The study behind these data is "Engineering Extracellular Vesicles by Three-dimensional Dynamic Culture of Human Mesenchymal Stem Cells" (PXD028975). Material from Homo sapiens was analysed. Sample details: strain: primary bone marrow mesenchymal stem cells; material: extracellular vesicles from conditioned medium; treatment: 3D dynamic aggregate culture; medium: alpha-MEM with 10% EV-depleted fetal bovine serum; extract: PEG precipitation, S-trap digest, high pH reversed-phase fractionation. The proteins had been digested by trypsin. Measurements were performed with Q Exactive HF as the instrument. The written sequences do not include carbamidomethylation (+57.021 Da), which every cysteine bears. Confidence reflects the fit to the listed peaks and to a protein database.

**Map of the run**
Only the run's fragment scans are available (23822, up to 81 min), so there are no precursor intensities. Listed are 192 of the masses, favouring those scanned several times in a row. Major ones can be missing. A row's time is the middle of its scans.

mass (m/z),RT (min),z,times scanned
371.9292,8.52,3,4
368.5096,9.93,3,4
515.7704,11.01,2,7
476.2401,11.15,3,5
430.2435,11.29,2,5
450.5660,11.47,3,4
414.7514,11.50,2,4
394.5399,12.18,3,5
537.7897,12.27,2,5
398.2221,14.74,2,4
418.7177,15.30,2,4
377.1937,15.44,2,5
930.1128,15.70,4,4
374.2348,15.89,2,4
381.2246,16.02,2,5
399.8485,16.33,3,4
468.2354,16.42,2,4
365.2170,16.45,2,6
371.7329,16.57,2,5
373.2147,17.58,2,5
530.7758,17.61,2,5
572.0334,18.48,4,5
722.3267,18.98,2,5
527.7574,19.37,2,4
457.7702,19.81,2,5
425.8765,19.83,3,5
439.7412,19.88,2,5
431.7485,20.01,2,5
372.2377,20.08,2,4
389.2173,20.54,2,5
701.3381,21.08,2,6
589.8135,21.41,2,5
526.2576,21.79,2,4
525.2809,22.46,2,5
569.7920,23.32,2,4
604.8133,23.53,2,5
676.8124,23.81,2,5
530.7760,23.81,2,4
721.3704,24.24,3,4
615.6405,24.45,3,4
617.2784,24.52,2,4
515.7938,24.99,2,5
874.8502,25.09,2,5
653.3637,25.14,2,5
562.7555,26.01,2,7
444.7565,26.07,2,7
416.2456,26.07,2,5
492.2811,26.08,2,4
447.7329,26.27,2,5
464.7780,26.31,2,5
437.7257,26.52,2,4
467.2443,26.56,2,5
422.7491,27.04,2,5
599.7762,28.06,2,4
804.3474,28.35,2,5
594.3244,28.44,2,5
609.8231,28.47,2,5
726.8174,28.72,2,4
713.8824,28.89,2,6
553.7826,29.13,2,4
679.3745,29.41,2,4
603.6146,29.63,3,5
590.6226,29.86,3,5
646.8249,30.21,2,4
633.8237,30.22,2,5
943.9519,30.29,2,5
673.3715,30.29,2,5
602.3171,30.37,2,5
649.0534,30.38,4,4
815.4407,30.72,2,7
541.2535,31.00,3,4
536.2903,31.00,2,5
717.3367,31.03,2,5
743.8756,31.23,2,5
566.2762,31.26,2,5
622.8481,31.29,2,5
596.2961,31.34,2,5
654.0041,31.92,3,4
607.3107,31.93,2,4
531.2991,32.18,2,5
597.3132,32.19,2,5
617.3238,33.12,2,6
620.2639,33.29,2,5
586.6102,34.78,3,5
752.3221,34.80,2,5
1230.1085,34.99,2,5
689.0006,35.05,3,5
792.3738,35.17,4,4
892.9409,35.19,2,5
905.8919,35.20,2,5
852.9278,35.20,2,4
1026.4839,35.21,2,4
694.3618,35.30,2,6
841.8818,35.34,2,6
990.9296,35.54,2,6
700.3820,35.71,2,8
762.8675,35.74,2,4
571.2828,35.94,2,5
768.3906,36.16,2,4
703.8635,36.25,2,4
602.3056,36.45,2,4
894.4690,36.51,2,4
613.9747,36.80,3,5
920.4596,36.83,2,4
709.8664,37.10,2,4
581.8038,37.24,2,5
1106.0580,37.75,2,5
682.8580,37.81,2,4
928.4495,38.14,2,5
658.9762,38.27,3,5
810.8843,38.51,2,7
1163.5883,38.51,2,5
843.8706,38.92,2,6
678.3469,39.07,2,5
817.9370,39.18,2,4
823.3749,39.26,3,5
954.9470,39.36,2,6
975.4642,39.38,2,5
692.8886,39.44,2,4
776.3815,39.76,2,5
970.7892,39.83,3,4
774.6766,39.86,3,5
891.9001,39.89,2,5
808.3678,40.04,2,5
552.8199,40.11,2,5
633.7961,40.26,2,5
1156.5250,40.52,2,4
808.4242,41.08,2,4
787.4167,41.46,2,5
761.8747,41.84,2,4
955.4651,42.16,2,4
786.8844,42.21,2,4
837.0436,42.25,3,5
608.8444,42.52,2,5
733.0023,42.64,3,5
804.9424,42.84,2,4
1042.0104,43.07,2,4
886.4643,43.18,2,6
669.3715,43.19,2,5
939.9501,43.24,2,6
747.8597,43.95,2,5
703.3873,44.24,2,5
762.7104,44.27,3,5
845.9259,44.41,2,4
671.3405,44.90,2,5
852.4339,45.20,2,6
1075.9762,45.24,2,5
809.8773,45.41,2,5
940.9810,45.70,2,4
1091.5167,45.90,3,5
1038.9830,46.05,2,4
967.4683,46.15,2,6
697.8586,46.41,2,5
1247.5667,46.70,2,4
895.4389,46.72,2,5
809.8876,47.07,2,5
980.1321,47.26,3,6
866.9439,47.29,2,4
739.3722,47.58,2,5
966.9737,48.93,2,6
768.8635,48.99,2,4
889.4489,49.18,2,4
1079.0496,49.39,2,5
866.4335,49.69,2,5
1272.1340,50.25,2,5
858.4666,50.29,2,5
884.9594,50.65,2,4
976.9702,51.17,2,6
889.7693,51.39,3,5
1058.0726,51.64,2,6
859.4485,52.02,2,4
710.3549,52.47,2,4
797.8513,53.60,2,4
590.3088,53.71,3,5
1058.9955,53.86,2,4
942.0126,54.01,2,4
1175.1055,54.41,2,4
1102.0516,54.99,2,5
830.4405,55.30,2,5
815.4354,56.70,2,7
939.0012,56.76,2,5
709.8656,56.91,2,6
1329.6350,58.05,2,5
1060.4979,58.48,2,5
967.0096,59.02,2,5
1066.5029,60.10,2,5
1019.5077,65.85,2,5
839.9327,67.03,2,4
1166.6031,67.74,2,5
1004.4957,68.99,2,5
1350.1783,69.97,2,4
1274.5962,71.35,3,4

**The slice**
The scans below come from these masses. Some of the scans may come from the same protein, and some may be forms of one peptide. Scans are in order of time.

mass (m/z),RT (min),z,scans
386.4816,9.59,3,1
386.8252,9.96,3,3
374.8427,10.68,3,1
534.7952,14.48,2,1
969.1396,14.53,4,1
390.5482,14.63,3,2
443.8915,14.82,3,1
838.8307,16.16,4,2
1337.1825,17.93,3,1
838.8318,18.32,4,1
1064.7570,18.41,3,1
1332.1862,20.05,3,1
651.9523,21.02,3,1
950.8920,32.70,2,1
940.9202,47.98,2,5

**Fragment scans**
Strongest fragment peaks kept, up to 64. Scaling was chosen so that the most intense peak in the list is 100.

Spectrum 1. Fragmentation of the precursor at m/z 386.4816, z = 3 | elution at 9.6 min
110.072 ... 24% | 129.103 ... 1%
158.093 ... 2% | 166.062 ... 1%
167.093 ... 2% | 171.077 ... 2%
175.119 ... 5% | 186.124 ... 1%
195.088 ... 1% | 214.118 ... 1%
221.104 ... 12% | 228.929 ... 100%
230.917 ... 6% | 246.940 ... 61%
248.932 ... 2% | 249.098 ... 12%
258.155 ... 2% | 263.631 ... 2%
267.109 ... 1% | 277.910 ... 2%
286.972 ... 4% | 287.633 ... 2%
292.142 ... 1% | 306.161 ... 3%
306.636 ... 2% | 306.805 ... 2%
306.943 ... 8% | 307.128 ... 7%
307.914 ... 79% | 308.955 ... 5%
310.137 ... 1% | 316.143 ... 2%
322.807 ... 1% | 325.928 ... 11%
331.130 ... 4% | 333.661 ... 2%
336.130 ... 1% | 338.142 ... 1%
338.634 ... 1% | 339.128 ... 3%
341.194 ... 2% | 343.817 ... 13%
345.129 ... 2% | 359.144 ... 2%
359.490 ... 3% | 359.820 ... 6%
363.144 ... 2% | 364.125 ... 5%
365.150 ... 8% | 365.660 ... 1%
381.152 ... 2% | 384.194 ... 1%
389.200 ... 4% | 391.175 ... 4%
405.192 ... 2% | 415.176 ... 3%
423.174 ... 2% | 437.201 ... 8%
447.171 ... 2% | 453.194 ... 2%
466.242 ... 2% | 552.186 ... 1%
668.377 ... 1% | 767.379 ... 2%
Assigned peaks: 110.072: Imm-H, 158.093: y1-NH3, 175.119: y1, 221.104: a2, 249.098: b2, 306.161: y2, 336.130: a3, 364.125: b3, 365.150: precursor-CH4SO+++, 389.200: y3-CH4SO, 453.194: y3
Possible sequences:
1. [-17.0265]-QHDM[+15.9949]GHM[+15.9949]MR (prob. 80%)
2. [-17.0265]-QHDM[+15.9949]GHMM[+15.9949]R (prob. 5%)

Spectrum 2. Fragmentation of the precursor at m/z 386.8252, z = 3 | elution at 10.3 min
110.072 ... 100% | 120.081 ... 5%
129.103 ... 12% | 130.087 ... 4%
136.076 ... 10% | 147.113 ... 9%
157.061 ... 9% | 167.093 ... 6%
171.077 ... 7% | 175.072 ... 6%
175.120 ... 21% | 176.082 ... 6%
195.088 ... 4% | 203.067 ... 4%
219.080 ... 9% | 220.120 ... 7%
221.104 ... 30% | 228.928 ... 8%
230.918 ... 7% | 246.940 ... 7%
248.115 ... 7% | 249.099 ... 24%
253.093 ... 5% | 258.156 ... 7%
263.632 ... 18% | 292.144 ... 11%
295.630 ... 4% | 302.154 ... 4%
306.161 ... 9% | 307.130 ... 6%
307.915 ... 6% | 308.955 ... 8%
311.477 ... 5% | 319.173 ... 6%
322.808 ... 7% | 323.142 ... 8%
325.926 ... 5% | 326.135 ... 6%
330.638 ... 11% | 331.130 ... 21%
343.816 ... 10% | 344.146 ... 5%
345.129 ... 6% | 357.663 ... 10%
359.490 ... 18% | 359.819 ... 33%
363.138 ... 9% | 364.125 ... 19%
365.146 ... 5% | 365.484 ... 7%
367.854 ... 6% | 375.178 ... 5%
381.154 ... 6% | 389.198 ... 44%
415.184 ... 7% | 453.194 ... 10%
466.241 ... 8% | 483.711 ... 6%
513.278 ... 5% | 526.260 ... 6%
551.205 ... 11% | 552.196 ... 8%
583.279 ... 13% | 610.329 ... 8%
Assigned peaks: 110.072: Imm-H, 175.120: y1, 248.115: b2-H2O, 249.099: b2-NH3, 263.632: y4-CH4SO++, 295.630: y4++, 306.161: y2, 345.129: b6-NH3++, 363.138: b3-H2O, 364.125: b3-NH3, 381.154: b3, 389.198: y3-CH4SO, 453.194: y3, 526.260: y4-CH4SO, 551.205: b5-H2O, 552.196: b5-NH3, 583.279: y5-CH4SO
Possible sequences:
1. QHDMGHM[+15.9949]MR (prob. 90%)
2. QHDMGHMM[+15.9949]R (prob. 10%)

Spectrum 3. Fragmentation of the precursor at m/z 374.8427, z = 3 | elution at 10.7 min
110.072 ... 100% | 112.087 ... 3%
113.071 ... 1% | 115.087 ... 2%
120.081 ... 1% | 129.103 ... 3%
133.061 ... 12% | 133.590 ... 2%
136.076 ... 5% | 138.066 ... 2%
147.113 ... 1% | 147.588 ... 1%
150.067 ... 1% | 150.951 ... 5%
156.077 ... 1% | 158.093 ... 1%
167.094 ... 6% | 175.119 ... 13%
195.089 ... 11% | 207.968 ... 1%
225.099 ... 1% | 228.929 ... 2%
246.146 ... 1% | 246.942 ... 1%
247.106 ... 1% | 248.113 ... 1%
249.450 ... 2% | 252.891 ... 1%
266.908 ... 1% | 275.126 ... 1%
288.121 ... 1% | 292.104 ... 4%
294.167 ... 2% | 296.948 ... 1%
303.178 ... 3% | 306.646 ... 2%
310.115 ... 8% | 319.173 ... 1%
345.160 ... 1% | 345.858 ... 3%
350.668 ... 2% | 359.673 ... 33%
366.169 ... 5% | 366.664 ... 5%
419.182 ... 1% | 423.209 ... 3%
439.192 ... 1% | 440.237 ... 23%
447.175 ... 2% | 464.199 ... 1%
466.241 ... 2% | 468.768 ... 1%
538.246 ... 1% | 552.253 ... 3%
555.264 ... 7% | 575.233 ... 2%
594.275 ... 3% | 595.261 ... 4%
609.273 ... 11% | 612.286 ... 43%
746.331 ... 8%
Assigned peaks: 110.072: Imm-H, 112.087: Imm-R-NH3, 133.061: y1, 147.588: b2++, 246.146: y2, 294.167: b2, 423.209: b3, 439.192: b7++, 552.253: b4, 609.273: b5, 746.331: b6
Possible sequences:
1. RHEEGHMLN (prob. 85%)

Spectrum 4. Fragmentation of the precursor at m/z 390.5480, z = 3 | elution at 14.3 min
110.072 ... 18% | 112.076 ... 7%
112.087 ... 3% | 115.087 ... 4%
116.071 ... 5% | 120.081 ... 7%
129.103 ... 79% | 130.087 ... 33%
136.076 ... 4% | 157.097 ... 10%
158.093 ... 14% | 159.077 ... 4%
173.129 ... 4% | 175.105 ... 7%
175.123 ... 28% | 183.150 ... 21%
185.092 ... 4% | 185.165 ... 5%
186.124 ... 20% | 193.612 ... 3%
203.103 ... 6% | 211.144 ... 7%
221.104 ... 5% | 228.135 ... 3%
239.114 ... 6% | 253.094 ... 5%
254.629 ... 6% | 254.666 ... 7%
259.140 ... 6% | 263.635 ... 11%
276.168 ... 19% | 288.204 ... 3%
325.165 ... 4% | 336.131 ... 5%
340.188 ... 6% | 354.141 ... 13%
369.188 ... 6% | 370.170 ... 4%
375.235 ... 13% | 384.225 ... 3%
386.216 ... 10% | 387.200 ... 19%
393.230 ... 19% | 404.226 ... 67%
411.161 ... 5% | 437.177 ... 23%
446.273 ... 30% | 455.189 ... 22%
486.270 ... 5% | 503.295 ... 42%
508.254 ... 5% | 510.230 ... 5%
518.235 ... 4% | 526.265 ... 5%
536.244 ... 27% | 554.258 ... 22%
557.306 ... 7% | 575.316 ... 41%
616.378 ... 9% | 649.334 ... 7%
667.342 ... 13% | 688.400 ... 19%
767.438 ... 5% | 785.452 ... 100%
Assigned peaks: 110.072: Imm-H, 112.087: Imm-R-NH3, 158.093: y1-NH3, 193.612: y3-H2O++, 259.140: y2-NH3, 276.168: y2, 336.131: b3-H2O, 354.141: b3, 386.216: y3-H2O, 387.200: y3-NH3, 404.226: y3, 437.177: b4-H2O, 455.189: b4, 486.270: y4-NH3, 503.295: y4, 526.265: a5, 536.244: b5-H2O, 554.258: b5, 616.378: y5, 649.334: b6-H2O, 667.342: b6
Possible sequences:
1. TDHTVLVQTR (prob. 99%)

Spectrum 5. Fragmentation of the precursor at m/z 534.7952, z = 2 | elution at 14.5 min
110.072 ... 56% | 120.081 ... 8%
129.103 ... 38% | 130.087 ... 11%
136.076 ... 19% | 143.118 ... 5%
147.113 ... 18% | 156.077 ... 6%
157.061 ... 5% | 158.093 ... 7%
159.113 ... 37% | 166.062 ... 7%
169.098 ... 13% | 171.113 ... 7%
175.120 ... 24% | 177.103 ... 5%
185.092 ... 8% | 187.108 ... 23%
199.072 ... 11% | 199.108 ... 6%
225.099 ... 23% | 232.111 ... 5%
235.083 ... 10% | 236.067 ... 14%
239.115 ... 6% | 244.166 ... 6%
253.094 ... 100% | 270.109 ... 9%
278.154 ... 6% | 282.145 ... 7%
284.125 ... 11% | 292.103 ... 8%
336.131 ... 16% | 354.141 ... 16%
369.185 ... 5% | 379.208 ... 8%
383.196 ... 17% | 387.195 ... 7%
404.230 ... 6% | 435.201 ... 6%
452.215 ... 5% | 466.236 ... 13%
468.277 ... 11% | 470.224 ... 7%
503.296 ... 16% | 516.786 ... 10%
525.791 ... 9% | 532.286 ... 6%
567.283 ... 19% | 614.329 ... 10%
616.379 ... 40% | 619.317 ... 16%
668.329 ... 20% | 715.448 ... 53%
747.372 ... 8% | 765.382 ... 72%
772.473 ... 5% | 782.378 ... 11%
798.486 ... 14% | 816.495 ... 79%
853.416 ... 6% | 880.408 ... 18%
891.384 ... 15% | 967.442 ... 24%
Against scan 4, the neutral mass is about 101.05 Da lighter. Recurring here: that scan's y3, y4 and y5. Shifted by that mass: scan 4's b3 to 253.094 (b2 here), b4 to 354.141 (b3 here), y2 to 175.120 (y1 here).
Assigned peaks: 110.072: Imm-H, 158.093: y1-NH3, 175.120: y1, 225.099: a2, 235.083: b2-H2O, 239.115: internal HT, 253.094: b2, 336.131: b3-H2O, 354.141: b3, 404.230: y3, 435.201: b4-H2O, 468.277: y8-H2O++, 503.296: y4, 525.791: precursor-H2O++, 616.379: y5, 715.448: y6, 798.486: y7-H2O, 816.495: y7
Possible sequences:
1. DHTVLVQTR (prob. 99%)

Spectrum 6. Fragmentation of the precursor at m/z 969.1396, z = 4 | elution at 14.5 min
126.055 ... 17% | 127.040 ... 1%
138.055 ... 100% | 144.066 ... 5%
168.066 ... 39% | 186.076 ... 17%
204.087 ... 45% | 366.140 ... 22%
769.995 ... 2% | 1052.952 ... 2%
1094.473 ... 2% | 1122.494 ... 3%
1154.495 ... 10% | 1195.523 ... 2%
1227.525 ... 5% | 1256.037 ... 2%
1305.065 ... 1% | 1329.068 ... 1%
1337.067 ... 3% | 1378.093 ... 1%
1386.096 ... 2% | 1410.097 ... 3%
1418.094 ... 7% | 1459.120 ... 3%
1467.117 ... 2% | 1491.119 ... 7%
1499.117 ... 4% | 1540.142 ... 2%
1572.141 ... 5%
Assigned peaks: no ion series assigned
Possible sequences: unidentified

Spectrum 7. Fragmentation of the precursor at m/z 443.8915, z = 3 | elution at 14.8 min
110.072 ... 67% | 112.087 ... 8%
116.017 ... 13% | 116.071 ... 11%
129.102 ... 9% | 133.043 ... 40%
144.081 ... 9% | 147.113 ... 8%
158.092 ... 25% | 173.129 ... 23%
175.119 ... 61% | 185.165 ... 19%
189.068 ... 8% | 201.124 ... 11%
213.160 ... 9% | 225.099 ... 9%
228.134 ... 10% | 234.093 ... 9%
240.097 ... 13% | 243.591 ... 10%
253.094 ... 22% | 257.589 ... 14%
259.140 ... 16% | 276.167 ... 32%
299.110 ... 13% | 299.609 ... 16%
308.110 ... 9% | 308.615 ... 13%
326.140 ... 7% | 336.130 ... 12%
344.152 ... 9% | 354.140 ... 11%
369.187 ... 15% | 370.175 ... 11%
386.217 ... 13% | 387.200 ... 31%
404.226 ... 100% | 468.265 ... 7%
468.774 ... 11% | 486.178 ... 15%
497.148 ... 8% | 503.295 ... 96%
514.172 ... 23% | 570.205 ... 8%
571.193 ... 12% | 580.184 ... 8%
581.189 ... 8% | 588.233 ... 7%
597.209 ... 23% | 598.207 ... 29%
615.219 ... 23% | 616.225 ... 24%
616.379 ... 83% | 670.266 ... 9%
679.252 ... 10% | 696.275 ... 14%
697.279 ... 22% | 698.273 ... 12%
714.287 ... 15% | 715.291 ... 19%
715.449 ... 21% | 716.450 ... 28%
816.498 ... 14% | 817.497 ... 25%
Against scan 4, the neutral mass is about 160.03 Da heavier. Recurring here: that scan's y2, y3, y4 and y5. Moved by the same mass: scan 4's b3 to 514.172 (b4 here), b4 to 615.219 (b5 here), b5 to 714.287 (b6 here).
Assigned peaks: 110.072: Imm-H, 112.087: Imm-R-NH3, 133.043: a1, 158.092: y1-NH3, 173.129: internal TV-CO, 175.119: y1, 185.165: internal VL-CO, 201.124: internal TV, 213.160: internal VL, 225.099: internal DH-CO, 228.134: internal VQ, 234.093: a2, 253.094: internal DH, 257.589: b4++, 259.140: y2-NH3, 276.167: y2, 299.110: b5-H2O++, 336.130: internal TDH-H2O, 354.140: internal TDH, 386.217: y3-H2O, 387.200: y3-NH3, 404.226: y3, 486.178: a4, 503.295: y4, 514.172: b4, 597.209: b5-H2O, 615.219: b5, 616.379: y5, 696.275: b6-H2O, 714.287: b6, 715.449: y6, 816.498: y7
Possible sequences:
1. CTDHTVLVQTR (prob. 99%)

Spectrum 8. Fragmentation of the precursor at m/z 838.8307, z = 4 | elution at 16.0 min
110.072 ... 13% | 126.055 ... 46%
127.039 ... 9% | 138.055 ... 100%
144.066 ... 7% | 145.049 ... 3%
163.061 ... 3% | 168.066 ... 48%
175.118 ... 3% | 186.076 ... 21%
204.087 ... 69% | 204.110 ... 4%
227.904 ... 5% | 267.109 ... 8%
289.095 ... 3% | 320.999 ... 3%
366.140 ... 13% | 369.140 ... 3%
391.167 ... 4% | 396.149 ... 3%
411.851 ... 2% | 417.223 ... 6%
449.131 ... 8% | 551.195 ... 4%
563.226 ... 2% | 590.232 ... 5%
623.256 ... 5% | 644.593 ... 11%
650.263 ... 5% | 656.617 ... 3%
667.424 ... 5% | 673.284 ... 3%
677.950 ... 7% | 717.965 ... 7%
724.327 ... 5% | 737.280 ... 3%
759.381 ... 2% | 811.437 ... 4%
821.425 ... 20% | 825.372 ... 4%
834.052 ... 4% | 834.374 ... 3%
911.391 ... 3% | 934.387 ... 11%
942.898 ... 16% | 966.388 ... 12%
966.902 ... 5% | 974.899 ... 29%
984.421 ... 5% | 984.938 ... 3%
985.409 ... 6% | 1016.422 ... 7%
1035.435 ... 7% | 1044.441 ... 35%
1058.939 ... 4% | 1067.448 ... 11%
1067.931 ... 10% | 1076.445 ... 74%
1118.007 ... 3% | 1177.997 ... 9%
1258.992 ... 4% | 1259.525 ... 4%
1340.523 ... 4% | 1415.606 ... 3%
Assigned peaks: 110.072: Imm-H, 138.055: ox HexNAc fragment, 144.066: ox HexNAc fragment, 168.066: ox HexNAc-2H2O, 175.118: y1, 186.076: ox HexNAc-H2O, 204.087: ox HexNAc, 267.109: b2, 366.140: ox HexHexNAc, 369.140: b6++, 396.149: b3, 417.223: y4, 590.232: b5, 650.263: Y0+++, 717.965: Y1+++, 724.327: y6, 737.280: b6, 825.372: y7, 974.899: Y0++, 985.409: y8, 1076.445: Y1++, 1177.997: Y2++, 1258.992: Y3++
Possible sequences:
1. HEEGHM[+15.9949]LNCTCFGQGR carrying about 1404 Da of N-glycan of unsettled composition (prob. 90%)

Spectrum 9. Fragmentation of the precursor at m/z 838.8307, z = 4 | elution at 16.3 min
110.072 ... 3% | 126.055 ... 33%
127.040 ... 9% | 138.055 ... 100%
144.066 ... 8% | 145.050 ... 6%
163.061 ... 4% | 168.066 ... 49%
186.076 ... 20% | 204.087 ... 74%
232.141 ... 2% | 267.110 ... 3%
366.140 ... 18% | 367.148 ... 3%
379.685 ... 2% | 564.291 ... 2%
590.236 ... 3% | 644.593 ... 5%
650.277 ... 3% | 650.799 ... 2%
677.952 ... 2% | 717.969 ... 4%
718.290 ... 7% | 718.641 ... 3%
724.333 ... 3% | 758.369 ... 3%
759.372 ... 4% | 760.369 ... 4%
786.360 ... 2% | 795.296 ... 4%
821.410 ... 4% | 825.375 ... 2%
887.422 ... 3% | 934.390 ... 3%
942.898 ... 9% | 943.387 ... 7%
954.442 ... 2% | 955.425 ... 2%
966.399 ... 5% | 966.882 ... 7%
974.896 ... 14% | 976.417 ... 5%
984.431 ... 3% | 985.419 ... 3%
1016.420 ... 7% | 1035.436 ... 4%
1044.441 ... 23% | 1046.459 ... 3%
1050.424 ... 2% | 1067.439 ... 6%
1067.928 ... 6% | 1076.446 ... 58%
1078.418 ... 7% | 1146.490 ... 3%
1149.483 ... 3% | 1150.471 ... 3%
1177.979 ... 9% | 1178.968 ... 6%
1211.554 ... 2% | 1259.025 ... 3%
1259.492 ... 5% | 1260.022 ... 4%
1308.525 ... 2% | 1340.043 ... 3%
Assigned peaks: 110.072: Imm-H, 138.055: ox HexNAc fragment, 144.066: ox HexNAc fragment, 168.066: ox HexNAc-2H2O, 186.076: ox HexNAc-H2O, 204.087: ox HexNAc, 232.141: y2, 267.110: b2, 366.140: ox HexHexNAc, 564.291: y5, 590.236: b5, 650.277: Y0+++, 717.969: Y1+++, 724.333: y6, 786.360: b7-CH4SO, 795.296: b13++, 825.375: y7, 974.896: Y0++, 1076.446: Y1++, 1149.483: Y1+Fuc++, 1177.979: Y2++, 1259.025: Y3++, 1340.043: Y4++
Possible sequences:
1. HEEGHM[+15.9949]LNCTCFGQGR with an N-glycan of about 1404 Da, composition not settled (prob. 90%)

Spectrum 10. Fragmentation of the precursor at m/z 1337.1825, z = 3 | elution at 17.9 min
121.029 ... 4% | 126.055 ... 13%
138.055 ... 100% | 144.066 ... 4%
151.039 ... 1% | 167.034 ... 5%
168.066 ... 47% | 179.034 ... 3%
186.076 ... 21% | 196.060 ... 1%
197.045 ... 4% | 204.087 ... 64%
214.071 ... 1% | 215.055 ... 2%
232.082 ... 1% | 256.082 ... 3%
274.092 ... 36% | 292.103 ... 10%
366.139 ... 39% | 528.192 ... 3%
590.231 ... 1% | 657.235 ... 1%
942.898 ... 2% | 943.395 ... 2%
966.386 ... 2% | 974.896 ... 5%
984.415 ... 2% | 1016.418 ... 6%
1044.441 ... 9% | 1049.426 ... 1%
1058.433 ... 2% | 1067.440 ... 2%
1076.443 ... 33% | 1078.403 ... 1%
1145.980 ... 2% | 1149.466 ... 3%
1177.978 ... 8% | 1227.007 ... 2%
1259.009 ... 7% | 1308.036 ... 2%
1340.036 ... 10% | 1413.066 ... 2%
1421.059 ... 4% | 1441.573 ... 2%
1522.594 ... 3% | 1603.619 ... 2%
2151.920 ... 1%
Assigned peaks: no ion series assigned
Possible sequences: no peptide assigned

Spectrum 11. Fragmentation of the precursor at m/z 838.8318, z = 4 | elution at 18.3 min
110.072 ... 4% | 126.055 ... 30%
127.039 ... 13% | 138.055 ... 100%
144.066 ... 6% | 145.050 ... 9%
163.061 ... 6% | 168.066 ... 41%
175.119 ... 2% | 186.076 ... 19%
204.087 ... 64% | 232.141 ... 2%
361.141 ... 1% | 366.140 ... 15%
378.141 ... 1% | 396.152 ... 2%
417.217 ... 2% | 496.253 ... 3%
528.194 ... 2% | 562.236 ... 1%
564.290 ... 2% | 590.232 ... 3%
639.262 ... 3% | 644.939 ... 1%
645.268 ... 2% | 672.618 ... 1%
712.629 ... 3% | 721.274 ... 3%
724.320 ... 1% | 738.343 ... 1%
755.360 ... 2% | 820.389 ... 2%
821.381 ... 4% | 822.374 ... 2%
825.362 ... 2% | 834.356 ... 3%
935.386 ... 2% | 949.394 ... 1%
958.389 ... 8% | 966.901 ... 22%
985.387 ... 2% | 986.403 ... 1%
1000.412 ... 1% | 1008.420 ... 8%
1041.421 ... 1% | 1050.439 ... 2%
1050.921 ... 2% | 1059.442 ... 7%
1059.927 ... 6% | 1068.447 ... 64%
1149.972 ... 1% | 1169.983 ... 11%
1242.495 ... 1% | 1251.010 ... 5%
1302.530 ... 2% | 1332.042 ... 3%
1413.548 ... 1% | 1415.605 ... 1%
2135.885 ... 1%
Assigned peaks: 110.072: Imm-H, 138.055: ox HexNAc fragment, 144.066: ox HexNAc fragment, 168.066: ox HexNAc-2H2O, 175.119: y1, 186.076: ox HexNAc-H2O, 204.087: ox HexNAc, 232.141: y2, 361.141: b6++, 366.140: ox HexHexNAc, 378.141: b3-H2O, 396.152: b3, 417.217: y4, 528.194: ox Hex2HexNAc, 562.236: a5, 564.290: y5, 590.232: b5, 644.939: Y0+++, 712.629: Y1+++, 721.274: b6, 724.320: y6, 825.362: y7, 834.356: b7, 966.901: Y0++, 1068.447: Y1++, 1169.983: Y2++, 1251.010: Y3++, 1332.042: Y4++, 2135.885: Y1
Possible sequences:
1. HEEGHMLN[+1419.5022]CTCFGQGR (prob. 90%)

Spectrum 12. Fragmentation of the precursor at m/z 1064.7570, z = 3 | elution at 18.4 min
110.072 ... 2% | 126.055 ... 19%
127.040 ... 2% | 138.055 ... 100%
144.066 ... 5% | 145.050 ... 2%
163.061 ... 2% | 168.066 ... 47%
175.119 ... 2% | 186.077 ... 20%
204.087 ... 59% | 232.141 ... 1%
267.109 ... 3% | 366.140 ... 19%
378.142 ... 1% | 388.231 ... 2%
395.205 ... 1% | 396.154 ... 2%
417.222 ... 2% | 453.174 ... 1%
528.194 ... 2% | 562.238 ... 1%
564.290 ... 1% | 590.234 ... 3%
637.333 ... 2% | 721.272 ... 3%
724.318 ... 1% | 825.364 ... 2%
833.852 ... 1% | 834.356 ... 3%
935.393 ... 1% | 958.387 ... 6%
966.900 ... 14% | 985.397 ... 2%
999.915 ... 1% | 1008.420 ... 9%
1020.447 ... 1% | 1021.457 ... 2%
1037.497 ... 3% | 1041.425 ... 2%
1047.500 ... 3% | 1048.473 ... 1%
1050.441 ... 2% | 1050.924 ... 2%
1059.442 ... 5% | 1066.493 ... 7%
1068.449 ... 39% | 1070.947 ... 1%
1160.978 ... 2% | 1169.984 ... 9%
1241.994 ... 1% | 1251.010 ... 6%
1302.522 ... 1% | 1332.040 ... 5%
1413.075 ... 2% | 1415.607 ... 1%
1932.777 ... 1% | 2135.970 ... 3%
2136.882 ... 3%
Assigned peaks: 110.072: Imm-H, 138.055: ox HexNAc fragment, 144.066: ox HexNAc fragment, 168.066: ox HexNAc-2H2O, 175.119: y1, 186.077: ox HexNAc-H2O, 204.087: ox HexNAc, 232.141: y2, 267.109: b2, 366.140: ox HexHexNAc, 378.142: b3-H2O, 396.154: b3, 417.222: y4, 453.174: b4, 528.194: ox Hex2HexNAc, 562.238: a5, 564.290: y5, 590.234: b5, 721.272: b6, 724.318: y6, 825.364: y7, 833.852: y14++, 834.356: b7, 966.900: Y0++, 985.397: y8, 1068.449: Y1++, 1169.984: Y2++, 1251.010: Y3++, 1332.040: Y4++, 1413.075: Y5++, 1932.777: Y0
Possible sequences:
1. HEEGHMLN[+1257.4494]CTCFGQGR picked at isotope +2 (prob. 90%)

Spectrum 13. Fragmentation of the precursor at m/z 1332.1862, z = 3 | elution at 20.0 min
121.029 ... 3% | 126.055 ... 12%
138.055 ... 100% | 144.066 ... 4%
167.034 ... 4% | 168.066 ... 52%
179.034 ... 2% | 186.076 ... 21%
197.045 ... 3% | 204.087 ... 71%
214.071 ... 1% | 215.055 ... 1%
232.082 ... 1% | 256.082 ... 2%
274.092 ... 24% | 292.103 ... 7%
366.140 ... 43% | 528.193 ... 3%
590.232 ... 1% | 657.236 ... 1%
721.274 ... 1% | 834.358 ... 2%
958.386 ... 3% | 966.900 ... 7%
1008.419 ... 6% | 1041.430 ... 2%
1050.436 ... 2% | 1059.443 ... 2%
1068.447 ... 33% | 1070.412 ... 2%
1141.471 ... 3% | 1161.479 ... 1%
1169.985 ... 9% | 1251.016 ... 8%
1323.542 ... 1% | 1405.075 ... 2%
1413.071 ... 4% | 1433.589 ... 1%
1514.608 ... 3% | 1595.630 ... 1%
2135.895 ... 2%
Assigned peaks: 138.055: ox HexNAc fragment, 144.066: ox HexNAc fragment, 168.066: ox HexNAc-2H2O, 186.076: ox HexNAc-H2O, 204.087: ox HexNAc, 274.092: ox NeuAc-H2O, 292.103: ox NeuAc, 366.140: ox HexHexNAc, 528.193: ox Hex2HexNAc, 590.232: b5, 657.236: ox HexHexNAcNeuAc, 721.274: b6, 834.358: b7, 966.900: Y0++, 1068.447: Y1++, 1141.471: Y1+Fuc++, 1169.985: Y2++, 1251.016: Y3++, 1413.071: Y5++, 2135.895: Y1
Possible sequences:
1. HEEGHMLN[+2059.7349]CTCFGQGR picked at isotope +2 (prob. 90%)

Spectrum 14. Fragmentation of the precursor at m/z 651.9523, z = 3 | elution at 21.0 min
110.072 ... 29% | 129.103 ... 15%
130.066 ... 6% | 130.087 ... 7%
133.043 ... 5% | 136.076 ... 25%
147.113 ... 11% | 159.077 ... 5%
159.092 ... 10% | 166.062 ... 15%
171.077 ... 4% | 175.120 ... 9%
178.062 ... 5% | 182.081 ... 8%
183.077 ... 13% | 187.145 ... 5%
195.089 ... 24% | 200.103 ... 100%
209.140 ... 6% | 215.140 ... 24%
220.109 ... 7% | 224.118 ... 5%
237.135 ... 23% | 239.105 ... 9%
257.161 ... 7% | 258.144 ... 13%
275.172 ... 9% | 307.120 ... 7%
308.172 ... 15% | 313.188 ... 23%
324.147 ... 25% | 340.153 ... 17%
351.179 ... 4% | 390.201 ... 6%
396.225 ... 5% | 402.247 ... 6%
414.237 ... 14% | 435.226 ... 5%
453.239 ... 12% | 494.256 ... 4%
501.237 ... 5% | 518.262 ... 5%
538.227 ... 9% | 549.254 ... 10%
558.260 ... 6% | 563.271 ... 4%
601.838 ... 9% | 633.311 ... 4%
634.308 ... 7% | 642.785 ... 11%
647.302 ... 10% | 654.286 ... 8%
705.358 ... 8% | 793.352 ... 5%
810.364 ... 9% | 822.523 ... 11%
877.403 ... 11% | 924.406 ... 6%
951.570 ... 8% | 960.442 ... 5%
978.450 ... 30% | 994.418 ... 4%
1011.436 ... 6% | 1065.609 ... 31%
Assigned peaks: 110.072: Imm-H, 129.103: y1-H2O, 130.087: y1-NH3, 133.043: Imm-C(cam), 136.076: Imm-Y, 147.113: y1, 159.092: Imm-W, 195.089: b2, 257.161: y2-H2O, 258.144: y2-NH3, 275.172: y2, 308.172: b3, 390.201: y3, 494.256: b4, 501.237: y4-NH3, 518.262: y4, 647.302: y5, 654.286: b5, 793.352: y6-NH3, 810.364: y6, 924.406: y7, 994.418: y8-NH3, 1011.436: y8
Possible sequences:
1. GHLWCSTTSNYEQDQK (prob. 99%)

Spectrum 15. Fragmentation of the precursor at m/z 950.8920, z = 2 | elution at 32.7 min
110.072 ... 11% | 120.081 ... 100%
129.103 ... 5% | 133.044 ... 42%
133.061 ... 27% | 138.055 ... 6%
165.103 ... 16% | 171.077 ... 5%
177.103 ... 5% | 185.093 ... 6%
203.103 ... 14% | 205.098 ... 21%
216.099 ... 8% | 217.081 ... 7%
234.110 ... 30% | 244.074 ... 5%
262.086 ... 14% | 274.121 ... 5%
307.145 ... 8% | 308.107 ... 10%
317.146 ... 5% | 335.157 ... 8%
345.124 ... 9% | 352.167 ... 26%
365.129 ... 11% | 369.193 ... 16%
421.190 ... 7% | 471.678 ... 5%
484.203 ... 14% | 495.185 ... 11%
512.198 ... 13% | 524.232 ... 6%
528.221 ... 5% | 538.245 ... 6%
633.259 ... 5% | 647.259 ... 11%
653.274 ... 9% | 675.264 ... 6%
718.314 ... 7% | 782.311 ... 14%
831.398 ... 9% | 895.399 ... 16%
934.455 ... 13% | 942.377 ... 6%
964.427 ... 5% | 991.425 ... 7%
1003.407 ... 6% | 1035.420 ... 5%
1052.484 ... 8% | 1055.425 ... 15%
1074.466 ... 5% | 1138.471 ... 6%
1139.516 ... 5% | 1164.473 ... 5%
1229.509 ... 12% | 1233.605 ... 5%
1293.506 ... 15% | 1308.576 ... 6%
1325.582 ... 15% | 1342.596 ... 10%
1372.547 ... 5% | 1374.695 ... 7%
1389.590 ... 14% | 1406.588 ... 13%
Assigned peaks: 110.072: Imm-H, 120.081: Imm-F, 133.044: Imm-C(cam), 133.061: y1, 177.103: a2, 185.093: internal TT-H2O, 203.103: internal TT, 205.098: b2, 216.099: y2-H2O, 217.081: y2-NH3, 234.110: y2, 244.074: internal CT-H2O, 262.086: internal CT, 274.121: internal IC, 308.107: internal FC, 317.146: y3-H2O, 335.157: y3, 352.167: b3, 365.129: internal GFC, 484.203: a4, 495.185: y4, 512.198: b4, 524.232: internal PM[+15.9949]AAH, 647.259: b11++, 653.274: internal PM[+15.9949]AAHE, 942.377: precursor-NH3++, 1003.407: y8, 1035.420: b9, 1074.466: y9, 1164.473: b10, 1229.509: b11-CH4SO, 1293.506: b11, 1325.582: y12-CH4SO, 1342.596: b12-CH4SO, 1372.547: y12-NH3, 1389.590: y12, 1406.588: b12
Possible sequences:
1. FGFCPM[+15.9949]AAHEEICTTN (prob. 65%)
2. FGFCP[+15.9949]MAAHEEICTTN (prob. 35%)

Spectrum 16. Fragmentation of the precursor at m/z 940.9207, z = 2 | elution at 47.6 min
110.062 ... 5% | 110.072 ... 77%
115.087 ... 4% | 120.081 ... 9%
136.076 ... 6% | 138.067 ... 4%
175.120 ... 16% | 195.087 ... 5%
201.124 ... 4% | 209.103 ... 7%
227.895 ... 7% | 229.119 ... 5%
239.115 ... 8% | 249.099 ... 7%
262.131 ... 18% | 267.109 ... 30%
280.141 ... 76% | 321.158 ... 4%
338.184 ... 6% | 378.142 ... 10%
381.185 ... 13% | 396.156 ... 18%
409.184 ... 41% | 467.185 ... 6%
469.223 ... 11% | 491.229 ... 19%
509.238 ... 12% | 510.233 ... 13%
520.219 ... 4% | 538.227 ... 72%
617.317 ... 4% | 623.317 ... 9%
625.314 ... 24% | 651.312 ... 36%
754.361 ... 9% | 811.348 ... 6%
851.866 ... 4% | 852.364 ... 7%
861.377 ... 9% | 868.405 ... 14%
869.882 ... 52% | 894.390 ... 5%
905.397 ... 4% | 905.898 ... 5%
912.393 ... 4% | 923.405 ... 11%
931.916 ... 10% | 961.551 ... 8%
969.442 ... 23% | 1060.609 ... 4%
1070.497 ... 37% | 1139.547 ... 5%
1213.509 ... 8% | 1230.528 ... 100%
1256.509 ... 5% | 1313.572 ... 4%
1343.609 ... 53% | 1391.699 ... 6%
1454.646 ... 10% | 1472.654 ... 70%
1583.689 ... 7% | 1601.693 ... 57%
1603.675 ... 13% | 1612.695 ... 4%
Assigned peaks: 110.072: Imm-H, 115.087: a2, 136.076: Imm-Y, 175.120: y1, 209.103: internal AH, 239.115: internal HE-CO, 249.099: internal HE-H2O, 262.131: b3-H2O, 267.109: internal HE, 280.141: b3, 321.158: y2-NH3, 338.184: y2, 409.184: b4, 469.223: y3, 509.238: internal HEEI, 510.233: a5, 520.219: b5-H2O, 538.227: b5, 623.317: a6, 625.314: y5, 651.312: b6, 754.361: y6, 811.348: b7, 861.377: y14-NH3++, 868.405: y7, 869.882: y14++, 894.390: b8-H2O, 905.397: y15++, 905.898: y15++ isotope, 912.393: b8, 931.916: precursor-H2O++, 969.442: y8, 1070.497: y9, 1213.509: y10-NH3, 1230.528: y10, 1256.509: b11, 1343.609: y11, 1454.646: y12-H2O, 1472.654: y12, 1583.689: y13-H2O, 1601.693: y13
Possible sequences:
1. AAHEEICTTNEGVMYR (prob. 99%)

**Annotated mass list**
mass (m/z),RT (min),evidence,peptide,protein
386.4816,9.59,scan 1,[-17.0265]-QHDM[+15.9949]GHM[+15.9949]MR (site uncertain),FN1
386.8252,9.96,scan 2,QHDMGHM[+15.9949]MR (site uncertain),FN1
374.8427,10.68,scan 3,RHEEGHMLN,FN1
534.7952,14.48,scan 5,DHTVLVQTR,FN1
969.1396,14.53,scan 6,no label,-
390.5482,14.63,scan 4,TDHTVLVQTR,FN1
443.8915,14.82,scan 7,CTDHTVLVQTR,FN1
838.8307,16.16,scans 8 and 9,HEEGHM[+15.9949]LNCTCFGQGR plus an N-glycan near 1404 Da; its composition is open,FN1
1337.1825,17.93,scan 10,no label,-
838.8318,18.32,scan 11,HEEGHMLN[+1419.5022]CTCFGQGR,FN1
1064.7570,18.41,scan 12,HEEGHMLN[+1257.4494]CTCFGQGR picked at isotope +2,FN1
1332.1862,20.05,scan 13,HEEGHMLN[+2059.7349]CTCFGQGR picked at isotope +2,FN1
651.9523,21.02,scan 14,GHLWCSTTSNYEQDQK,FN1
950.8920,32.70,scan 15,FGFCPM[+15.9949]AAHEEICTTN (site uncertain),FN1
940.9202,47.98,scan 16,AAHEEICTTNEGVMYR,FN1

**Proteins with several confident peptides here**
- Scans 1, 2, 3, 4, 5, 7, 8, 9, 11, 12, 13, 14, 15 and 16: 9 peptides of Fibronectin (FN1, P02751). These scans cover residues 382-397, 401-411, 458-479, 487-495 and 534-550 of its 2477 residues.